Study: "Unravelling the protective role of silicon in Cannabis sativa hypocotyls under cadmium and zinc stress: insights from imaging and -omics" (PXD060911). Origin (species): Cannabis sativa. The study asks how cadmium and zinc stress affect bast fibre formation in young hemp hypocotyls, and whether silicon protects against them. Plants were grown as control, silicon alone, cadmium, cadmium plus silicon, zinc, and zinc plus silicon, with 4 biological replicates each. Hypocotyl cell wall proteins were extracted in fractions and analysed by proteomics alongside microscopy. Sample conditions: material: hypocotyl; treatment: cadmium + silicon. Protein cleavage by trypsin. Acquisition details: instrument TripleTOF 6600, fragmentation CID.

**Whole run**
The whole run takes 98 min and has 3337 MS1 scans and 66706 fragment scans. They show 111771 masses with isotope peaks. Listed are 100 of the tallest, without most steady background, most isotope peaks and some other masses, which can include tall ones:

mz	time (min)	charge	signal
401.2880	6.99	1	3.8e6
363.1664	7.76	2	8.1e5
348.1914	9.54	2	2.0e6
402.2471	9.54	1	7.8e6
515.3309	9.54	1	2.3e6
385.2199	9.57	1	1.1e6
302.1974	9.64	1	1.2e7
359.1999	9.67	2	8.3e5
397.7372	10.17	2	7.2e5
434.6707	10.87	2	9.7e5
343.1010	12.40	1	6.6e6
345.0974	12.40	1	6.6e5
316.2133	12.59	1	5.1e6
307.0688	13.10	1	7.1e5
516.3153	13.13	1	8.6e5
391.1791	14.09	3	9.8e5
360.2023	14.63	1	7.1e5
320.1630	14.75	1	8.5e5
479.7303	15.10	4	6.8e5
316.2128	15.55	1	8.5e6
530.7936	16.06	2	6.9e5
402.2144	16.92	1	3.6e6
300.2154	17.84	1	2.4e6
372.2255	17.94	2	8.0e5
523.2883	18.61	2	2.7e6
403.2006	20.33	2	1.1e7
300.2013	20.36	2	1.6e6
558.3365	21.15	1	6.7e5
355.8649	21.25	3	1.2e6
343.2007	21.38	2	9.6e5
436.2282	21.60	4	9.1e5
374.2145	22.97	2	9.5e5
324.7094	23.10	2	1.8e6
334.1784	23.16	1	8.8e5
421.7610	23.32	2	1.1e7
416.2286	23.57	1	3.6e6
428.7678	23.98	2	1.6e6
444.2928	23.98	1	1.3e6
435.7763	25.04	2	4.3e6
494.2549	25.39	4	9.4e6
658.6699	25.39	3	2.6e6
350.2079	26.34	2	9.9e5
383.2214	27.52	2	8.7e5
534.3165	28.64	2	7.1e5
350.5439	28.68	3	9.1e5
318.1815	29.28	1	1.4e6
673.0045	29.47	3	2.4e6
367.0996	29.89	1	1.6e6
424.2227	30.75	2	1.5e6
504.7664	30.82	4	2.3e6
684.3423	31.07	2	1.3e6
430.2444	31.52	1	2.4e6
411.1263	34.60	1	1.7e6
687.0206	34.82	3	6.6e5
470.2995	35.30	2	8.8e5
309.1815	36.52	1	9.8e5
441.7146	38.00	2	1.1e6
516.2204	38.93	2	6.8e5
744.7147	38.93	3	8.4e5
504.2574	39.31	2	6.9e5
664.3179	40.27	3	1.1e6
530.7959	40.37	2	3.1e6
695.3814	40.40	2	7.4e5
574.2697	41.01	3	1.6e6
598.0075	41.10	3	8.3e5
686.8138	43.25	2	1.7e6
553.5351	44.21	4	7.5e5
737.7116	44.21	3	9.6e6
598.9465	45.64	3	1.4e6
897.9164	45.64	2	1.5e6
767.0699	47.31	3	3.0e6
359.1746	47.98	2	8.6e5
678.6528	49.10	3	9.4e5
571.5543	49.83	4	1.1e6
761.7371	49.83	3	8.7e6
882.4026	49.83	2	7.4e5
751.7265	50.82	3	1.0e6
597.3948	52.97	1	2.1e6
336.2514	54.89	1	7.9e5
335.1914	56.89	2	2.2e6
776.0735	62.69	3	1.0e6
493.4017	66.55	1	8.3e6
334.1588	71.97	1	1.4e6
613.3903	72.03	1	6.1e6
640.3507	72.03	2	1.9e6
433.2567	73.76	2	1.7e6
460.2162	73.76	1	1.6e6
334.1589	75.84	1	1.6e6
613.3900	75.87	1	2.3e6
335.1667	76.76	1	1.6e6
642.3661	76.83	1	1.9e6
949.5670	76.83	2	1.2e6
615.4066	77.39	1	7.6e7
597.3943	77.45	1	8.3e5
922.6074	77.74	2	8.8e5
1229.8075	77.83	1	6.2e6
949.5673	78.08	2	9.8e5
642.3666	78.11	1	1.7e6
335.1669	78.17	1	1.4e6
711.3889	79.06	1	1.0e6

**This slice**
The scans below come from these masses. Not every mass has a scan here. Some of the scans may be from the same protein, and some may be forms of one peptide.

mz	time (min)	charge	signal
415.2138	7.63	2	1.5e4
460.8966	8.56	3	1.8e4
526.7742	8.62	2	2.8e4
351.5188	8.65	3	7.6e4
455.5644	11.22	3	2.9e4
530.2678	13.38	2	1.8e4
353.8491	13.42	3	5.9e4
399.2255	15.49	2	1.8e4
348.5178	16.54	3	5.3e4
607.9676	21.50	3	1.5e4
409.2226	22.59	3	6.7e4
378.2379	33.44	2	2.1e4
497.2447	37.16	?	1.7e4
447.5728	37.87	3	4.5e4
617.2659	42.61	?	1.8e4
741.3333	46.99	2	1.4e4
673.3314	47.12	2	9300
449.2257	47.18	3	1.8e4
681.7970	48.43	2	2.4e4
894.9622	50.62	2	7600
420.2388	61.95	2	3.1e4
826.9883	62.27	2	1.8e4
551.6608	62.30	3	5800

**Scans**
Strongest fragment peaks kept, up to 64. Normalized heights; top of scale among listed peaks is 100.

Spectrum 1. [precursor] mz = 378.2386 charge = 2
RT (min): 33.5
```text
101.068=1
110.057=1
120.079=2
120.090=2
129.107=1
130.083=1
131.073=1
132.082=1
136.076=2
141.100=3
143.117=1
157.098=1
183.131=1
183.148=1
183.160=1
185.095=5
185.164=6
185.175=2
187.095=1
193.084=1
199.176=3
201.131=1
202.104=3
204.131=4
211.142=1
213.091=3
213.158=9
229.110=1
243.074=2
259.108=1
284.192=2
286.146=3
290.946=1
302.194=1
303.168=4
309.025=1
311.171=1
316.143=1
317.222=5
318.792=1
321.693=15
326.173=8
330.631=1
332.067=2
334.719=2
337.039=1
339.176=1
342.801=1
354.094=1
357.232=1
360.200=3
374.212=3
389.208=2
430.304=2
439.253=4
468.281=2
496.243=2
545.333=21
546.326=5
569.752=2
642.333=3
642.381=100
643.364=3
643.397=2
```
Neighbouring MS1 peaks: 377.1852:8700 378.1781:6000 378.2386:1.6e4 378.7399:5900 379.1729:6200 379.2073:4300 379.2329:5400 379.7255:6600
Assigned peaks: 204.13 (y2 +GK), 317.22 (y3 +L), 430.30 (y4 +L), 545.33 (y5 +D), 642.38 (y6 +P), 321.69 (y6++), 211.14 (b2 +IP), 326.17 (b3 +D), 439.25 (b4 +L), 183.15 (a2)
Proposed peptide: IPDLLGK (0.55); alternatively something else (0.45)
From: Leucine-rich repeat-containing N-terminal plant-type domain-containing protein (G4B88_012291, A0A7J6I592), if the peptide is right

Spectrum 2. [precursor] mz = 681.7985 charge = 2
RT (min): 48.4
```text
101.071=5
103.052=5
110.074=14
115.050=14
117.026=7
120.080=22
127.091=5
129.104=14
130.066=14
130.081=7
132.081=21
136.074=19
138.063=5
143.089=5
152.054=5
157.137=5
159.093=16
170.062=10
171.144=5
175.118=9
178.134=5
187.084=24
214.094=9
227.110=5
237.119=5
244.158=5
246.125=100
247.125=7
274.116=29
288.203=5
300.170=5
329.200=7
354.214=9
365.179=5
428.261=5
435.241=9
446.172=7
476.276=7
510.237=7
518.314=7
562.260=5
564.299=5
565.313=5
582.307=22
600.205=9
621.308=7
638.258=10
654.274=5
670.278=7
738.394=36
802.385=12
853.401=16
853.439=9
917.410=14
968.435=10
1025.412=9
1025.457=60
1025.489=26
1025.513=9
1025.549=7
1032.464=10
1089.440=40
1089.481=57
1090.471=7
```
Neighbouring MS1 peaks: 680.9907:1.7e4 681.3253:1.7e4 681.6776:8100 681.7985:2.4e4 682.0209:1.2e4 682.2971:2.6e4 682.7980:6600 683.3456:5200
Assigned peaks: 175.12 (y1 +R), 288.20 (y2 +I), 435.24 (y3 +M[+15.9949]), 582.31 (y4 +F), 802.39 (y6 +GY), 917.41 (y7 +D), 1032.46 (y8 +D), 1089.48 (y9 +G), 274.12 (b2 +SW), 446.17 (b4 +GD), 564.30 (y4-H2O), 738.39 (y6-CH4SO), 600.21 (b6-H2O), 246.13 (a2), 120.08 (immonium F), 136.07 (immonium Y), 159.09 (immonium W)
Proposed peptide: SWGDDGYFM[+15.9949]IR (0.99)
From: Peptidase C1A papain C-terminal domain-containing protein (F8388_016120, A0A7J6H6H6)

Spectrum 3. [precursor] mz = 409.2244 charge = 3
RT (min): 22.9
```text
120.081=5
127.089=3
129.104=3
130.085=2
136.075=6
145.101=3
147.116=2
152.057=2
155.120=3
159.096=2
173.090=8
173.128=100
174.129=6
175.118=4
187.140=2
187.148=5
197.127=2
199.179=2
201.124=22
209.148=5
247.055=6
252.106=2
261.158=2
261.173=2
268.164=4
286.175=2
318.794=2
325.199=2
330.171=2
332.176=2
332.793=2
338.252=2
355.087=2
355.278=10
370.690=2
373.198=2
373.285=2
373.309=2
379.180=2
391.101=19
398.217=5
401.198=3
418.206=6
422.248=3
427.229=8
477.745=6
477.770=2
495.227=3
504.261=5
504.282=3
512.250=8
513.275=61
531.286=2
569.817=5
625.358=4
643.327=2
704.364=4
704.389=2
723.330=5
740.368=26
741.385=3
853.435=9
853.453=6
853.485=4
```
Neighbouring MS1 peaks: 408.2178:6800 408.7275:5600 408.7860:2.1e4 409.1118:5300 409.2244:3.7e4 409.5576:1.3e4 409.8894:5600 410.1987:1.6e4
Assigned peaks: 261.16 (y2 +NK), 398.22 (y3 +H), 512.25 (y4 +N), 740.37 (y6 +DL), 370.69 (y6++), 853.45 (y7 +L), 427.23 (y7++), 477.75 (y8++ +T), 513.28 (y9++ +A), 569.82 (y10++ +L), 201.12 (b2 +SL), 129.10 (y1-H2O), 130.09 (y1-NH3), 495.23 (y4-NH3), 723.33 (y6-NH3), 504.26 (y9-H2O++), 173.13 (a2), 268.16 (int. LAT-H2O), 286.18 (int. LAT)
Proposed peptide: SLATLDLNHNK (0.99)
From: Leucine-rich repeat-containing N-terminal plant-type domain-containing protein (G4B88_012291, A0A7J6I592)

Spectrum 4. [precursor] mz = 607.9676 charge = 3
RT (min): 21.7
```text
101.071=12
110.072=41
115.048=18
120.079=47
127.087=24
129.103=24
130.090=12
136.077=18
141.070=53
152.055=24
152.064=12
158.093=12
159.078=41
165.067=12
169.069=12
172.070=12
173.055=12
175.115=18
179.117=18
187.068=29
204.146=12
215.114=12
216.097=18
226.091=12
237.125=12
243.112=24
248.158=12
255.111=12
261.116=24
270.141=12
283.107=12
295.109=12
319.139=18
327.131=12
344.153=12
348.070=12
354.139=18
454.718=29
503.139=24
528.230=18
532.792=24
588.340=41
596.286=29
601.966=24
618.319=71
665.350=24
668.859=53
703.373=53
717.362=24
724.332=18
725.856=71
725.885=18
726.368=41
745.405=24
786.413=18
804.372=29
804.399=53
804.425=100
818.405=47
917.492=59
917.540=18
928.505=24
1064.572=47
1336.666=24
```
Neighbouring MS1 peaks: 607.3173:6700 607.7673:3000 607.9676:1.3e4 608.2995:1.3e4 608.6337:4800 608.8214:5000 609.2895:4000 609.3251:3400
Assigned peaks: 248.16 (y2 +TK), 588.34 (y5 +RPS), 703.37 (y6 +D), 804.43 (y7 +T), 917.49 (y8 +I), 1064.57 (y9 +F), 532.79 (y9++), 618.32 (y11++ +GN), 1336.67 (y12 +T), 668.86 (y12++), 725.86 (y13++ +N), 818.41 (y15++ +GQ), 187.07 (b2 +AD), 786.41 (y7-H2O), 717.36 (y13-NH3++), 354.14 (b4-H2O), 159.08 (a2), 216.10 (a3), 601.97 (prec-H2O+++), 172.07 (int. GN), 173.06 (int. DG), 319.14 (int. GNF), 344.15 (int. QNT), 101.07 (immonium Q), 120.08 (immonium F)
Proposed peptide: ADGQNTGNFITDRPSTK (0.99)
From: Protein SPIRAL1-like 1 (F8388_022816, A0A7J6FBW5)

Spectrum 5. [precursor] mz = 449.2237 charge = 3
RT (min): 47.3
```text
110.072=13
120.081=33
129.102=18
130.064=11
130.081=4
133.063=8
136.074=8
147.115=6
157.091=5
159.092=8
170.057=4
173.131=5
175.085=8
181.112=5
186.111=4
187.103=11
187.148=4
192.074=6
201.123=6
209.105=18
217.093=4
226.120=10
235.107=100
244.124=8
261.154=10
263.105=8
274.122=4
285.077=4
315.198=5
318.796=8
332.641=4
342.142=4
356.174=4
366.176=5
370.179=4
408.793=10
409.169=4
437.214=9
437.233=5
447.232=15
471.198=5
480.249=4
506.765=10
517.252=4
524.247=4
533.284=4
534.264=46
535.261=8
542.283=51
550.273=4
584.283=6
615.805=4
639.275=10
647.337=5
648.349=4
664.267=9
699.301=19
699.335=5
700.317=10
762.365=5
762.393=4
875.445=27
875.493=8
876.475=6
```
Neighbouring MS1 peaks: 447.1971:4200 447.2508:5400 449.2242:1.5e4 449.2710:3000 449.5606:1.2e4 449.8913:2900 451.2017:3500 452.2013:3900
Assigned peaks: 147.12 (y1 +K), 261.15 (y2 +N), 447.23 (y3 +W), 534.26 (y4 +S), 762.37 (y6 +DL), 875.45 (y7 +I), 506.77 (y8++ +H), 542.28 (y9++ +A), 263.11 (b2 +DF), 471.20 (b4 +AH), 584.28 (b5 +I), 699.30 (b6 +D), 129.10 (y1-H2O), 244.12 (y2-NH3), 533.28 (y9-H2O++), 235.11 (a2), 201.12 (int. LS), 209.11 (int. AH), 366.18 (int. HID), 437.21 (int. AHID), 110.07 (immonium H), 120.08 (immonium F), 159.09 (immonium W)
Proposed peptide: DFAHIDLSWNK (0.99)
From: Leucine-rich repeat-containing N-terminal plant-type domain-containing protein (G4B88_012291, A0A7J6I592)

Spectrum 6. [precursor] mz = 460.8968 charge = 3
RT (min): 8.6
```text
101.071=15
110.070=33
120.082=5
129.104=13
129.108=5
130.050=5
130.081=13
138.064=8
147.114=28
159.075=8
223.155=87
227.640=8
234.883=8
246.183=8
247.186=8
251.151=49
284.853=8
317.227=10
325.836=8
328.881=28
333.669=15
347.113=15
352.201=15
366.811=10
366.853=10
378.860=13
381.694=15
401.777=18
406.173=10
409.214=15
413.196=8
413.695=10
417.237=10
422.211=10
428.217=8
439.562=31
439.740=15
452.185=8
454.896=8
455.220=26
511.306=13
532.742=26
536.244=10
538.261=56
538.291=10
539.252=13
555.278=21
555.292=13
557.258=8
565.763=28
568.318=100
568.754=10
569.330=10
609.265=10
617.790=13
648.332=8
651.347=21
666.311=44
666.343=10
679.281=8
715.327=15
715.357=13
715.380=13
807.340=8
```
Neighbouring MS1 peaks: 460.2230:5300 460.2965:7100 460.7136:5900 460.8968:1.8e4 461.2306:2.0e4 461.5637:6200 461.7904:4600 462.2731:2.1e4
Assigned peaks: 147.11 (y1 +K), 246.18 (y2 +V), 227.64 (y4++ +HA), 511.31 (y5 +G), 568.32 (y6 +G), 715.36 (y7 +M[+15.9949]), 422.21 (y8++ +Q), 565.76 (y11++ +TGE), 251.15 (b2 +HI), 352.20 (b3 +T), 409.21 (b4 +G), 538.26 (b5 +E), 666.31 (b6 +Q), 333.67 (b6++), 532.74 (b10++), 617.79 (b12++ +AV), 129.10 (y1-H2O), 413.70 (y8-NH3++), 557.26 (y11-NH3++), 609.27 (b12-NH3++), 223.16 (a2), 439.56 (prec-CH4SO+++), 454.90 (prec-H2O+++), 455.22 (prec-NH3+++), 159.08 (int. TG), 101.07 (immonium Q), 110.07 (immonium H)
Proposed peptide: HITGEQM[+15.9949]GGHAVK (0.99)
From: Peptidase C1A papain C-terminal domain-containing protein (F8388_016120, A0A7J6H6H6)

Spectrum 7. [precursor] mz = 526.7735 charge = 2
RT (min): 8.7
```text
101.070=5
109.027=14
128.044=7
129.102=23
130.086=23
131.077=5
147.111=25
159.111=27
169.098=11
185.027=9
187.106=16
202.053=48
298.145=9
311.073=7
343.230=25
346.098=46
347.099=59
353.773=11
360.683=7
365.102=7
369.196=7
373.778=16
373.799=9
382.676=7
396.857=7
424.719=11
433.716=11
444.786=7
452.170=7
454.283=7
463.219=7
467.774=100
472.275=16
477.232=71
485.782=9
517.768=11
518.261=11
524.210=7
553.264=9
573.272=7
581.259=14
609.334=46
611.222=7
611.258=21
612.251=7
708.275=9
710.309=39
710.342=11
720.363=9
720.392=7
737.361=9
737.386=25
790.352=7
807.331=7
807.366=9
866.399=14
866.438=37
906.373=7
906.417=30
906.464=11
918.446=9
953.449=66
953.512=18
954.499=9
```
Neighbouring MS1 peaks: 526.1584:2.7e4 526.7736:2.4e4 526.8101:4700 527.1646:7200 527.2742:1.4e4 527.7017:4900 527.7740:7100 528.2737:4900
Assigned peaks: 147.11 (y1 +K), 343.23 (y3 +PV), 472.28 (y4 +E), 609.33 (y5 +H), 737.39 (y6 +Q), 369.20 (y6++), 866.44 (y7 +E), 433.72 (y7++), 953.45 (y8 +S), 477.23 (y8++), 187.11 (b2 +VS), 581.26 (b5 +EQH), 710.31 (b6 +E), 807.37 (b7 +P), 906.42 (b8 +V), 129.10 (y1-H2O), 130.09 (y1-NH3), 720.36 (y6-NH3), 360.68 (y6-NH3++), 424.72 (y7-H2O++), 169.10 (b2-H2O), 298.15 (b3-H2O), 159.11 (a2), 553.26 (a5), 517.77 (prec-H2O++), 518.26 (prec-NH3++), 101.07 (immonium Q)
Proposed peptide: VSEQHEPVK (0.99)
From: Dehydrin (G4B88_023882, A0A7J6F740)

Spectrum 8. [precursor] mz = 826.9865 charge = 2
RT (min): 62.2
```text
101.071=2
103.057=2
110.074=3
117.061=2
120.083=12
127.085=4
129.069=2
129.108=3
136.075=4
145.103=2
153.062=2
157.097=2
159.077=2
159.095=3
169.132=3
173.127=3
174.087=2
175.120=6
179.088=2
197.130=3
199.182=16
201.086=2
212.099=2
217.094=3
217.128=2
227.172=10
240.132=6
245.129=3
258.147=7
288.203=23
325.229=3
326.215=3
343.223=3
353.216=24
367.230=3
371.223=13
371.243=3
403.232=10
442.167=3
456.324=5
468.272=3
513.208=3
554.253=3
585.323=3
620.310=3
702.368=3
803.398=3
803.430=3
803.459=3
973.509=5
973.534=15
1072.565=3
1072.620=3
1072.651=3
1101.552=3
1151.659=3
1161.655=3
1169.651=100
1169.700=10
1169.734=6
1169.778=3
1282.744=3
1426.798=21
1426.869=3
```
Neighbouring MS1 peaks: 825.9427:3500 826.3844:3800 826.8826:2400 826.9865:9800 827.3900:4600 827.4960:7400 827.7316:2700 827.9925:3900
Assigned peaks: 175.12 (y1 +R), 288.20 (y2 +L), 403.23 (y3 +D), 702.37 (y6 +ALD), 803.43 (y7 +T), 973.53 (y9 +GL), 1072.62 (y10 +V), 1169.65 (y11 +P), 585.32 (y11++), 1282.74 (y12 +L), 1426.80 (y14 +GS), 227.17 (b2 +II), 371.22 (b4 +GS), 1151.66 (y11-H2O), 353.22 (b4-H2O), 199.18 (a2), 157.10 (int. VG), 197.13 (int. PV), 258.15 (int. IGS)
Proposed peptide: IIGSLPVGLTALDDLR (0.99)
From: Leucine-rich repeat-containing N-terminal plant-type domain-containing protein (G4B88_012291, A0A7J6I592)

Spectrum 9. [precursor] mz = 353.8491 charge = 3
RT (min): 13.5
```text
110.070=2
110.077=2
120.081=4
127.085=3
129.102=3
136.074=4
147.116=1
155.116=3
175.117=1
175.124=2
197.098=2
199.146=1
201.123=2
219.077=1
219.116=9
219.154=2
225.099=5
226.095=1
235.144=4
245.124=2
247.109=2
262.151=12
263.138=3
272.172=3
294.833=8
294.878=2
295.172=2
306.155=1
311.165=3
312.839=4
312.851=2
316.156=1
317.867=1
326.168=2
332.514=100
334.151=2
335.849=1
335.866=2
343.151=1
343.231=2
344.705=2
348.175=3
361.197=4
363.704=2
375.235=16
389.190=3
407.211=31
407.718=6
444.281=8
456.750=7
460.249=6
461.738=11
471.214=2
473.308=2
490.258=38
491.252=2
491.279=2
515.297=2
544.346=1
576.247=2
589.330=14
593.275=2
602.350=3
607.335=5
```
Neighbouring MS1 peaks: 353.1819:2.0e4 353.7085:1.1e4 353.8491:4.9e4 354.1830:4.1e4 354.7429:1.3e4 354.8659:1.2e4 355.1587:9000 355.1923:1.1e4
Assigned peaks: 175.12 (y1 +R), 262.15 (y2 +S), 375.24 (y3 +L), 490.26 (y4 +D), 589.33 (y5 +V), 295.17 (y5++), 363.70 (y6++ +H), 407.21 (y7++ +S), 456.75 (y8++ +V), 247.11 (b2 +M[+15.9949]V), 343.15 (b6++), 245.12 (y2-NH3), 334.15 (b6-H2O++), 219.12 (a2), 332.51 (prec-CH4SO+++), 348.18 (prec-NH3+++), 110.07 (immonium H)
Proposed peptide: M[+15.9949]VSHVDLSR (0.99)
From: Leucine-rich repeat-containing N-terminal plant-type domain-containing protein (G4B88_012291, A0A7J6I592)

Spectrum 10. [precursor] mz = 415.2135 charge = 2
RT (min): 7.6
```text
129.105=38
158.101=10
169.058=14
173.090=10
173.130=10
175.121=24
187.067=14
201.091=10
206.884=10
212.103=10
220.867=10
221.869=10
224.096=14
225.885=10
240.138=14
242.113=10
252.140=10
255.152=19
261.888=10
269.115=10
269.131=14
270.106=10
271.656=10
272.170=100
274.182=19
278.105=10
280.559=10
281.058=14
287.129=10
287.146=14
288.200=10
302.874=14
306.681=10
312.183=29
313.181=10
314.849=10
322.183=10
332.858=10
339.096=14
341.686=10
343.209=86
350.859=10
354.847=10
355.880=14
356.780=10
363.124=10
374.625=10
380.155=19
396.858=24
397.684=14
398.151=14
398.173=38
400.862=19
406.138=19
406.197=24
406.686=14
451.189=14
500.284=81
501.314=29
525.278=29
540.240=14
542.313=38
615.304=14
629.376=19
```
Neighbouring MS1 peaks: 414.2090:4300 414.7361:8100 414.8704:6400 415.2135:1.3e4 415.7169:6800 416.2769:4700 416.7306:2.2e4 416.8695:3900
Assigned peaks: 175.12 (y1 +R), 272.17 (y2 +P), 343.21 (y3 +A), 542.31 (y5 +QA), 271.66 (y5++), 322.18 (y6++ +T), 525.28 (y5-NH3), 313.18 (y6-H2O++), 341.69 (y7-H2O++), 169.06 (b2-H2O), 270.11 (b3-H2O), 398.17 (b4-H2O), 540.24 (b6-H2O)
Proposed peptide: EGTQAAPR (0.95)
From: Ribosomal protein L37 (F8388_027147, A0A7J6FP38)

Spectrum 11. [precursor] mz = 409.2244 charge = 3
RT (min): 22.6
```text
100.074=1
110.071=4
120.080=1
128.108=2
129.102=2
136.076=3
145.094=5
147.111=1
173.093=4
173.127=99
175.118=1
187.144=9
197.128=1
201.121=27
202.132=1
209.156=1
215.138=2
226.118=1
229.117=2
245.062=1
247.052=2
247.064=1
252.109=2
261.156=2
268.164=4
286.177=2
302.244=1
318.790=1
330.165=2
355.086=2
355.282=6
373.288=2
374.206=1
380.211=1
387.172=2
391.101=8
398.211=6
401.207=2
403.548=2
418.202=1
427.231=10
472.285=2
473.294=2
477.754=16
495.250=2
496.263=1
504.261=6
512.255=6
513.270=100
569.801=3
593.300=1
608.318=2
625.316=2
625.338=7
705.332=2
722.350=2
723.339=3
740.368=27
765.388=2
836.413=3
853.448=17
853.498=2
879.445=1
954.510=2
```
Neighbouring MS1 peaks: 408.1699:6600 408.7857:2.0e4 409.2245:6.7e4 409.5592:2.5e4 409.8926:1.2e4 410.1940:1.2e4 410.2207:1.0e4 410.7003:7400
The same precursor as scan 3 and at about the same time. Shared peaks include scan 3's y2, y3, y4, y6, y7, y7++, y8++ and y9++.
Assigned peaks: 147.11 (y1 +K), 261.16 (y2 +N), 398.21 (y3 +H), 512.26 (y4 +N), 625.34 (y5 +L), 740.37 (y6 +D), 853.45 (y7 +L), 427.23 (y7++), 954.51 (y8 +T), 477.75 (y8++), 513.27 (y9++ +A), 569.80 (y10++ +L), 380.21 (y10+++), 201.12 (b2 +SL), 129.10 (y1-H2O), 608.32 (y5-NH3), 722.35 (y6-H2O), 723.34 (y6-NH3), 836.41 (y7-NH3), 504.26 (y9-H2O++), 173.13 (a2), 403.55 (prec-NH3+++), 173.09 (int. AT), 187.14 (int. TL-CO), 197.13 (int. TL-H2O), 215.14 (int. TL), 229.12 (int. LD), 252.11 (int. NH), 268.16 (int. LAT-H2O), 286.18 (int. LAT), 330.17 (int. TLD), 110.07 (immonium H)
Proposed peptide: SLATLDLNHNK (0.99)
From: Leucine-rich repeat-containing N-terminal plant-type domain-containing protein (G4B88_012291, A0A7J6I592)

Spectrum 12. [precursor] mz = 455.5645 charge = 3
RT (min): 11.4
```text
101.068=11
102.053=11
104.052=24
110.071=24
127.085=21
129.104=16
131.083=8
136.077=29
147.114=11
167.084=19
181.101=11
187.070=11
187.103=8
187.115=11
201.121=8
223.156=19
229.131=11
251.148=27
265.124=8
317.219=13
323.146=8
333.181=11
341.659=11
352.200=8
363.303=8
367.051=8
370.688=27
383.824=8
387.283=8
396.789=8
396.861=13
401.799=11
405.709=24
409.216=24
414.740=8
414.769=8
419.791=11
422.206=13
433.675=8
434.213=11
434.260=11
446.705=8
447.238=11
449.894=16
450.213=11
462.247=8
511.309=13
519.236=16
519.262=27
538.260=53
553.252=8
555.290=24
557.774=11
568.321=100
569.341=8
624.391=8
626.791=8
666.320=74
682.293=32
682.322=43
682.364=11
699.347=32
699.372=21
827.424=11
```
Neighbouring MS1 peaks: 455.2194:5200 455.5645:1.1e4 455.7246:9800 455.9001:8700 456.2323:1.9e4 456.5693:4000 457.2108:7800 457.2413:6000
Compared with scan 6, this peptide measures about 16.00 Da lighter. Recurring here: scan 6's b2, b3, b4, b5, b6, y1 and y6. Shifted by that mass, divided by the ion's charge: scan 6's y7 to 699.37, y11++ to 557.77.
Assigned peaks: 147.11 (y1 +K), 317.22 (y3 +AV), 568.32 (y6 +GGH), 699.37 (y7 +M), 827.42 (y8 +Q), 557.77 (y11++ +TGE), 251.15 (b2 +HI), 352.20 (b3 +T), 409.22 (b4 +G), 538.26 (b5 +E), 666.32 (b6 +Q), 129.10 (y1-H2O), 682.32 (y7-NH3), 223.16 (a2), 449.89 (prec-NH3+++), 187.07 (int. GE), 323.15 (int. GGHA), 104.05 (immonium M), 110.07 (immonium H)
Proposed peptide: HITGEQMGGHAVK (0.99)
From: Peptidase C1A papain C-terminal domain-containing protein (F8388_016120, A0A7J6H6H6)

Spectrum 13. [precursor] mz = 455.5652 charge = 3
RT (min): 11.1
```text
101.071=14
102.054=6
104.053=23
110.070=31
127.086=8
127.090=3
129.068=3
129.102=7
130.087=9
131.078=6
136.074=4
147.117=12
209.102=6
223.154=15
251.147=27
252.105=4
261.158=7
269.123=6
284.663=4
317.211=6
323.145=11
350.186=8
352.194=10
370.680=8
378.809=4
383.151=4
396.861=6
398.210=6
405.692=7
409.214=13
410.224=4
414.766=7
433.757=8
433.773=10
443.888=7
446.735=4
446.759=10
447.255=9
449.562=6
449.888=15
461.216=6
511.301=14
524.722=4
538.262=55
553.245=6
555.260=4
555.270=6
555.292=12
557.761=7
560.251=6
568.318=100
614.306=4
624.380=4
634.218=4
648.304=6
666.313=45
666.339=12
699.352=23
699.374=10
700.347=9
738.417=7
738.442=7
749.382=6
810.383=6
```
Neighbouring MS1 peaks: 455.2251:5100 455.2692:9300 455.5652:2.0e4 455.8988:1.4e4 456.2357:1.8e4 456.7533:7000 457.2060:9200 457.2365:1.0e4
Same precursor as scan 12 and at about the same time. The peaks in common include scan 12's b2, b3, b4, b5, b6, y3, y6 and y11++.
Assigned peaks: 317.21 (y3 +AVK), 511.30 (y5 +GH), 568.32 (y6 +G), 284.66 (y6++), 699.35 (y7 +M), 350.19 (y7++), 557.76 (y11++), 614.31 (y12++ +I), 251.15 (b2 +HI), 352.19 (b3 +T), 409.21 (b4 +G), 538.26 (b5 +E), 666.31 (b6 +Q), 524.72 (b10++), 560.25 (b11++ +A), 129.10 (y1-H2O), 130.09 (y1-NH3), 810.38 (y8-NH3), 405.69 (y8-NH3++), 648.30 (b6-H2O), 223.15 (a2), 449.56 (prec-H2O+++), 449.89 (prec-NH3+++), 209.10 (int. HA), 252.11 (int. GGH), 323.15 (int. GGHA), 101.07 (immonium Q), 102.05 (immonium E), 104.05 (immonium M), 110.07 (immonium H)
Proposed peptide: HITGEQMGGHAVK (0.99)
From: Peptidase C1A papain C-terminal domain-containing protein (F8388_016120, A0A7J6H6H6)

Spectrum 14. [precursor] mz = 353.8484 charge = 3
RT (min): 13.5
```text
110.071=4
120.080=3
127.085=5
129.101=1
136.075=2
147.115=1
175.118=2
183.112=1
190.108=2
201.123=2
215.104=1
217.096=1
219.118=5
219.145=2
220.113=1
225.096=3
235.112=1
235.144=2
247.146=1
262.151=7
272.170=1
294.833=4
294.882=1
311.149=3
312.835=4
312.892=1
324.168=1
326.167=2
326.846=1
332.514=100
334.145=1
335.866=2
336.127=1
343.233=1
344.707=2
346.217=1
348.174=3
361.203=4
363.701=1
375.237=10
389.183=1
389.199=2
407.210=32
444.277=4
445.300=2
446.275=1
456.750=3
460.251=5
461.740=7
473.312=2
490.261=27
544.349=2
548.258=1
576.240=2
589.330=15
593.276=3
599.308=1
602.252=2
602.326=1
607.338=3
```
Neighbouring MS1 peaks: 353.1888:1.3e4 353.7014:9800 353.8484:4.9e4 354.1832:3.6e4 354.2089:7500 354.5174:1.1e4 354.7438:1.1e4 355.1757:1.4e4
Same precursor as scan 9 and at about the same time. Recurring here: scan 9's y1, y2, y3, y4, y5, y6++, y7++ and y8++.
Assigned peaks: 175.12 (y1 +R), 262.15 (y2 +S), 375.24 (y3 +L), 490.26 (y4 +D), 589.33 (y5 +V), 363.70 (y6++ +H), 407.21 (y7++ +S), 456.75 (y8++ +V), 334.15 (b3 +M[+15.9949]VS), 183.11 (b2-CH4SO), 219.12 (a2), 332.51 (prec-CH4SO+++), 348.17 (prec-NH3+++), 324.17 (int. VSH), 110.07 (immonium H)
Proposed peptide: M[+15.9949]VSHVDLSR (0.99)
From: Leucine-rich repeat-containing N-terminal plant-type domain-containing protein (G4B88_012291, A0A7J6I592)

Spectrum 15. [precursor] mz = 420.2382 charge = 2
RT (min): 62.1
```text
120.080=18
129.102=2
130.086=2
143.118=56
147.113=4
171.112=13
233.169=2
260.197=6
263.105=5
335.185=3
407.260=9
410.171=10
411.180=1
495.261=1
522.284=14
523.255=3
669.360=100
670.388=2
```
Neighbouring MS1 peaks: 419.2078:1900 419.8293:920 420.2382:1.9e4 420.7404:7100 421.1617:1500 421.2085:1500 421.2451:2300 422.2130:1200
Assigned peaks: 147.11 (y1 +K), 260.20 (y2 +L), 407.26 (y3 +F), 522.28 (y4 +D), 669.36 (y5 +F), 335.19 (y5++), 171.11 (b2 +GL), 129.10 (y1-H2O), 130.09 (y1-NH3), 143.12 (a2), 263.11 (int. FD), 410.17 (int. FDF), 523.26 (int. LFDF), 120.08 (immonium F)
Proposed peptide: GLFDFLK (0.99)
From: Dehydrin (G4B88_023882, A0A7J6F740)

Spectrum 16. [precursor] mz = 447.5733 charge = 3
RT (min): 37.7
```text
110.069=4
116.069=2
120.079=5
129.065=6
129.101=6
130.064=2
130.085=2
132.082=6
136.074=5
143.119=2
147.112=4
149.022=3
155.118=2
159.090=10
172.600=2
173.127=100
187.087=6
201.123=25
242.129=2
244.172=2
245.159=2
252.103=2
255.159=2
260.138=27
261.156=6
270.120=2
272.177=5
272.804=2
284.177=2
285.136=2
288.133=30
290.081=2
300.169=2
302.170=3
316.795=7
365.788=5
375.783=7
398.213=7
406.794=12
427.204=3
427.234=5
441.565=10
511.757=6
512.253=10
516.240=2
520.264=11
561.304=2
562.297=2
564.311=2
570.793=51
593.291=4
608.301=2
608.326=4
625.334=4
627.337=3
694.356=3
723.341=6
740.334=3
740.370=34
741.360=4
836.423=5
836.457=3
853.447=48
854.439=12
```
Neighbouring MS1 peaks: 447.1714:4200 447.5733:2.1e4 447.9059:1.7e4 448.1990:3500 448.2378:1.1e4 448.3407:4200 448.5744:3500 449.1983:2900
Assigned peaks: 147.11 (y1 +K), 261.16 (y2 +N), 398.21 (y3 +H), 512.25 (y4 +N), 625.33 (y5 +L), 740.37 (y6 +D), 853.45 (y7 +L), 427.23 (y7++), 520.26 (y8++ +W), 570.79 (y9++ +T), 627.34 (y10++ +L), 201.12 (b2 +SL), 302.17 (b3 +T), 129.10 (y1-H2O), 130.09 (y1-NH3), 608.33 (y5-NH3), 723.34 (y6-NH3), 836.42 (y7-NH3), 511.76 (y8-NH3++), 173.13 (a2), 441.57 (prec-H2O+++), 260.14 (int. TW-CO), 272.18 (int. WL-CO), 288.13 (int. TW), 300.17 (int. WL), 110.07 (immonium H), 159.09 (immonium W)
Proposed peptide: SLTWLDLNHNK (0.99)
From: Leucine-rich repeat-containing N-terminal plant-type domain-containing protein (G4B88_012291, A0A7J6I592)

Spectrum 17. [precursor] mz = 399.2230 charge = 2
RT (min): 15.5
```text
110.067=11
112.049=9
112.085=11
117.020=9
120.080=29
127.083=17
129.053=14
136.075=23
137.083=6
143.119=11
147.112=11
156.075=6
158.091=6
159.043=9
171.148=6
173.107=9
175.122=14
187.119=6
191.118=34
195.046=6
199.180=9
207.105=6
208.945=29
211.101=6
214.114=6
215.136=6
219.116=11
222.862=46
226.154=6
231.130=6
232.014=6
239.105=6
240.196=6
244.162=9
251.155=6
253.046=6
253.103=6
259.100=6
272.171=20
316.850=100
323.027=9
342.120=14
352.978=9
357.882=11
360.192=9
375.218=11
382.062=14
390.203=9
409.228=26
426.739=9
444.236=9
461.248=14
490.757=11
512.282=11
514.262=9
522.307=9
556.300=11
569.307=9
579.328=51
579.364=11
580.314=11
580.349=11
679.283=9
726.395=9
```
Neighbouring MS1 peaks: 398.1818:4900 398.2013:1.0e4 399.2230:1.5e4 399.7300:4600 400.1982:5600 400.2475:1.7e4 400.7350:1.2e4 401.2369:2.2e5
Assigned peaks: 175.12 (y1 +R), 272.17 (y2 +P), 409.23 (y3 +H), 522.31 (y4 +I), 579.33 (y5 +G), 726.40 (y6 +F), 219.12 (b2 +AF), 158.09 (y1-NH3), 191.12 (a2), 112.09 (immonium R-NH3), 120.08 (immonium F)
Proposed peptide: AFGIHPR (0.99)
From: Lysosomal Pro-X carboxypeptidase (LOC115701547, A0A803QLA6)

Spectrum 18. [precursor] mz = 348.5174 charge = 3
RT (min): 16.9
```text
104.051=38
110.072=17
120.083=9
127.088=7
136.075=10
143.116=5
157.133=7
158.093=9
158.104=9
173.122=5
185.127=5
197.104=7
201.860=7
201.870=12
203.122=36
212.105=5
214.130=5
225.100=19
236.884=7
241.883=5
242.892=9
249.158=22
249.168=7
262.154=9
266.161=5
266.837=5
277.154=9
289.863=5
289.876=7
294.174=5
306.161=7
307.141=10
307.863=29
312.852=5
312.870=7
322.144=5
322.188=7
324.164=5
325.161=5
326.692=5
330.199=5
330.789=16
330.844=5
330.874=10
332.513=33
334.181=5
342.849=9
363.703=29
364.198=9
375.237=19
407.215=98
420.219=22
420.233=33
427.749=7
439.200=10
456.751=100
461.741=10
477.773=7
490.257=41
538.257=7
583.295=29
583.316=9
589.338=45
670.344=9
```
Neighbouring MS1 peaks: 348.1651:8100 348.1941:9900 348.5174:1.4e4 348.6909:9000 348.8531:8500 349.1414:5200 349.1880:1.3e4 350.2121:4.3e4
Against scan 14, the neutral mass is about 15.99 Da lighter. Recurring here: that scan's y2, y3, y4, y5, y6++, y7++ and y8++.
Assigned peaks: 262.15 (y2 +SR), 375.24 (y3 +L), 490.26 (y4 +D), 589.34 (y5 +V), 363.70 (y6++ +H), 407.22 (y7++ +S), 456.75 (y8++ +V), 158.09 (y1-NH3), 203.12 (a2), 197.10 (int. SH-CO), 225.10 (int. SH), 104.05 (immonium M), 110.07 (immonium H)
Proposed peptide: MVSHVDLSR (0.99)
From: Leucine-rich repeat-containing N-terminal plant-type domain-containing protein (G4B88_012291, A0A7J6I592)

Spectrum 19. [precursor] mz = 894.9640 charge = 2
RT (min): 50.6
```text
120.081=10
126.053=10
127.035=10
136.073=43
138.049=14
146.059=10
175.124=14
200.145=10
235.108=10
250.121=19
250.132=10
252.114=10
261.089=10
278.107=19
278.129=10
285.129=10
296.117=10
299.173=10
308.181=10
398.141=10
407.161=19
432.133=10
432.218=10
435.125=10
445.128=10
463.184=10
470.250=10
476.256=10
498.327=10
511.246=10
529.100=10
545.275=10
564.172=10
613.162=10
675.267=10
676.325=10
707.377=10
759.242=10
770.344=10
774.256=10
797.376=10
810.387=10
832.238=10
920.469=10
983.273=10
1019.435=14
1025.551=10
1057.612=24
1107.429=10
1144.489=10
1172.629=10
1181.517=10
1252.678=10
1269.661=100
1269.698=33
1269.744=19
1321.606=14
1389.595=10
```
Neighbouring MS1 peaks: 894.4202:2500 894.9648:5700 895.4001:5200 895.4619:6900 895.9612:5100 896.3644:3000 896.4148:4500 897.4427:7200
Assigned peaks: 175.12 (y1 +R), 432.22 (y4 +GAE), 1057.61 (y10), 1172.63 (y11 +D), 1269.70 (y12 +P), 407.16 (b3 +NYE), 1252.68 (y12-NH3), 261.09 (b2-NH3), 250.12 (a2), 299.17 (int. GQI)
Proposed peptide: NYELPDGQIITIGAER (0.90)
From: Actin (G4B88_002608, A0A7J6I828)

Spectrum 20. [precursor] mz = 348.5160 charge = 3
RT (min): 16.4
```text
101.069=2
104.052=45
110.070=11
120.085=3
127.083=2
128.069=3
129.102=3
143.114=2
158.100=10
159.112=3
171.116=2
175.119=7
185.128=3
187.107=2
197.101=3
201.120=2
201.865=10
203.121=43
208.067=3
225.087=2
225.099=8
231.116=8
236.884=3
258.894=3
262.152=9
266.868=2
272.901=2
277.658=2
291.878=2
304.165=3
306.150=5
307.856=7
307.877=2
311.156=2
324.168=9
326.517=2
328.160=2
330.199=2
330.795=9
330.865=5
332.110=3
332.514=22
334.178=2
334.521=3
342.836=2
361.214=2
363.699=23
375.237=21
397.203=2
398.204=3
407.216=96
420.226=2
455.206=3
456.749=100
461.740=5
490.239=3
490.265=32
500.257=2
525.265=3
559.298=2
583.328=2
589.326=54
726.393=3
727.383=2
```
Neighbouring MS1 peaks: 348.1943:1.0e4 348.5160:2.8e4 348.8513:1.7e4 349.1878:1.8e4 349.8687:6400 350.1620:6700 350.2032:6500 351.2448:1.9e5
Same precursor as scan 18. Shared peaks include that scan's y2, y3, y4, y5, y6++, y7++ and y8++.
Assigned peaks: 175.12 (y1 +R), 262.15 (y2 +S), 375.24 (y3 +L), 490.27 (y4 +D), 589.33 (y5 +V), 726.39 (y6 +H), 363.70 (y6++), 407.22 (y7++ +S), 456.75 (y8++ +V), 231.12 (b2 +MV), 455.21 (b4 +SH), 398.20 (y7-H2O++), 203.12 (a2), 342.84 (prec-NH3+++), 159.11 (int. VS-CO), 187.11 (int. VS), 225.10 (int. SH), 324.17 (int. VSH), 104.05 (immonium M), 110.07 (immonium H)
Proposed peptide: MVSHVDLSR (0.99)
From: Leucine-rich repeat-containing N-terminal plant-type domain-containing protein (G4B88_012291, A0A7J6I592)

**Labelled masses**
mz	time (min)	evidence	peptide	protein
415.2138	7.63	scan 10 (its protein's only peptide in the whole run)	EGTQAAPR	Ribosomal protein L37 (A0A7J6FP38) (rests on one peptide)
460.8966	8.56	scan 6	HITGEQM[+15.9949]GGHAVK	Peptidase C1A papain C-terminal domain-containing protein (A0A7J6H6H6)
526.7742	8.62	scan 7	VSEQHEPVK	Dehydrin (A0A7J6F740)
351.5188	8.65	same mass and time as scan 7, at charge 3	VSEQHEPVK	Dehydrin (A0A7J6F740)
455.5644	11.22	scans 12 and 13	HITGEQMGGHAVK	Peptidase C1A papain C-terminal domain-containing protein (A0A7J6H6H6)
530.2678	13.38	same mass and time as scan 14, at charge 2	M[+15.9949]VSHVDLSR	Leucine-rich repeat-containing N-terminal plant-type domain-containing protein (A0A7J6I592)
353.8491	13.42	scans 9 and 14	M[+15.9949]VSHVDLSR	Leucine-rich repeat-containing N-terminal plant-type domain-containing protein (A0A7J6I592)
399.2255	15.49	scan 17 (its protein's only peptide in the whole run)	AFGIHPR	Lysosomal Pro-X carboxypeptidase (A0A803QLA6) (rests on one peptide)
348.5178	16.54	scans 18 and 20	MVSHVDLSR	Leucine-rich repeat-containing N-terminal plant-type domain-containing protein (A0A7J6I592)
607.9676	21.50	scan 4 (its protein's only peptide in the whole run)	ADGQNTGNFITDRPSTK	Protein SPIRAL1-like 1 (A0A7J6FBW5) (rests on one peptide)
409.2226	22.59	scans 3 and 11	SLATLDLNHNK	Leucine-rich repeat-containing N-terminal plant-type domain-containing protein (A0A7J6I592)
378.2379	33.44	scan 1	IPDLLGK (uncertain)	Leucine-rich repeat-containing N-terminal plant-type domain-containing protein (A0A7J6I592), if the peptide is right
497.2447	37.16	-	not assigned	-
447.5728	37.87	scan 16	SLTWLDLNHNK	Leucine-rich repeat-containing N-terminal plant-type domain-containing protein (A0A7J6I592)
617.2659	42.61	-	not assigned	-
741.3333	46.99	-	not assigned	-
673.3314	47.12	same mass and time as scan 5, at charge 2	DFAHIDLSWNK	Leucine-rich repeat-containing N-terminal plant-type domain-containing protein (A0A7J6I592)
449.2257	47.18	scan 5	DFAHIDLSWNK	Leucine-rich repeat-containing N-terminal plant-type domain-containing protein (A0A7J6I592)
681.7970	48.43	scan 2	SWGDDGYFM[+15.9949]IR	Peptidase C1A papain C-terminal domain-containing protein (A0A7J6H6H6)
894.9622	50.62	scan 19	NYELPDGQIITIGAER	Actin (A0A7J6I828)
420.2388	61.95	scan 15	GLFDFLK	Dehydrin (A0A7J6F740)
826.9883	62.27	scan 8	IIGSLPVGLTALDDLR	Leucine-rich repeat-containing N-terminal plant-type domain-containing protein (A0A7J6I592)
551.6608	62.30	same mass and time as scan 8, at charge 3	IIGSLPVGLTALDDLR	Leucine-rich repeat-containing N-terminal plant-type domain-containing protein (A0A7J6I592)

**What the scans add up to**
- Scans 2, 6, 12 and 13: 2 peptides of Peptidase C1A papain C-terminal domain-containing protein (F8388_016120, A0A7J6H6H6). These scans cover residues 285-297 and 320-330 of its 367 residues.
- Scans 3, 5, 8, 9, 11, 14, 16, 18 and 20: 5 peptides of Leucine-rich repeat-containing N-terminal plant-type domain-containing protein (G4B88_012291, A0A7J6I592). These scans cover residues 327-353, 611-621, 635-643 and 658-668 of its 726 residues. Scan 1 may belong here too.
- Scans 7 and 15: 2 peptides of Dehydrin (G4B88_023882, A0A7J6F740). These scans cover residues 21-27 and 57-65 of its 279 residues.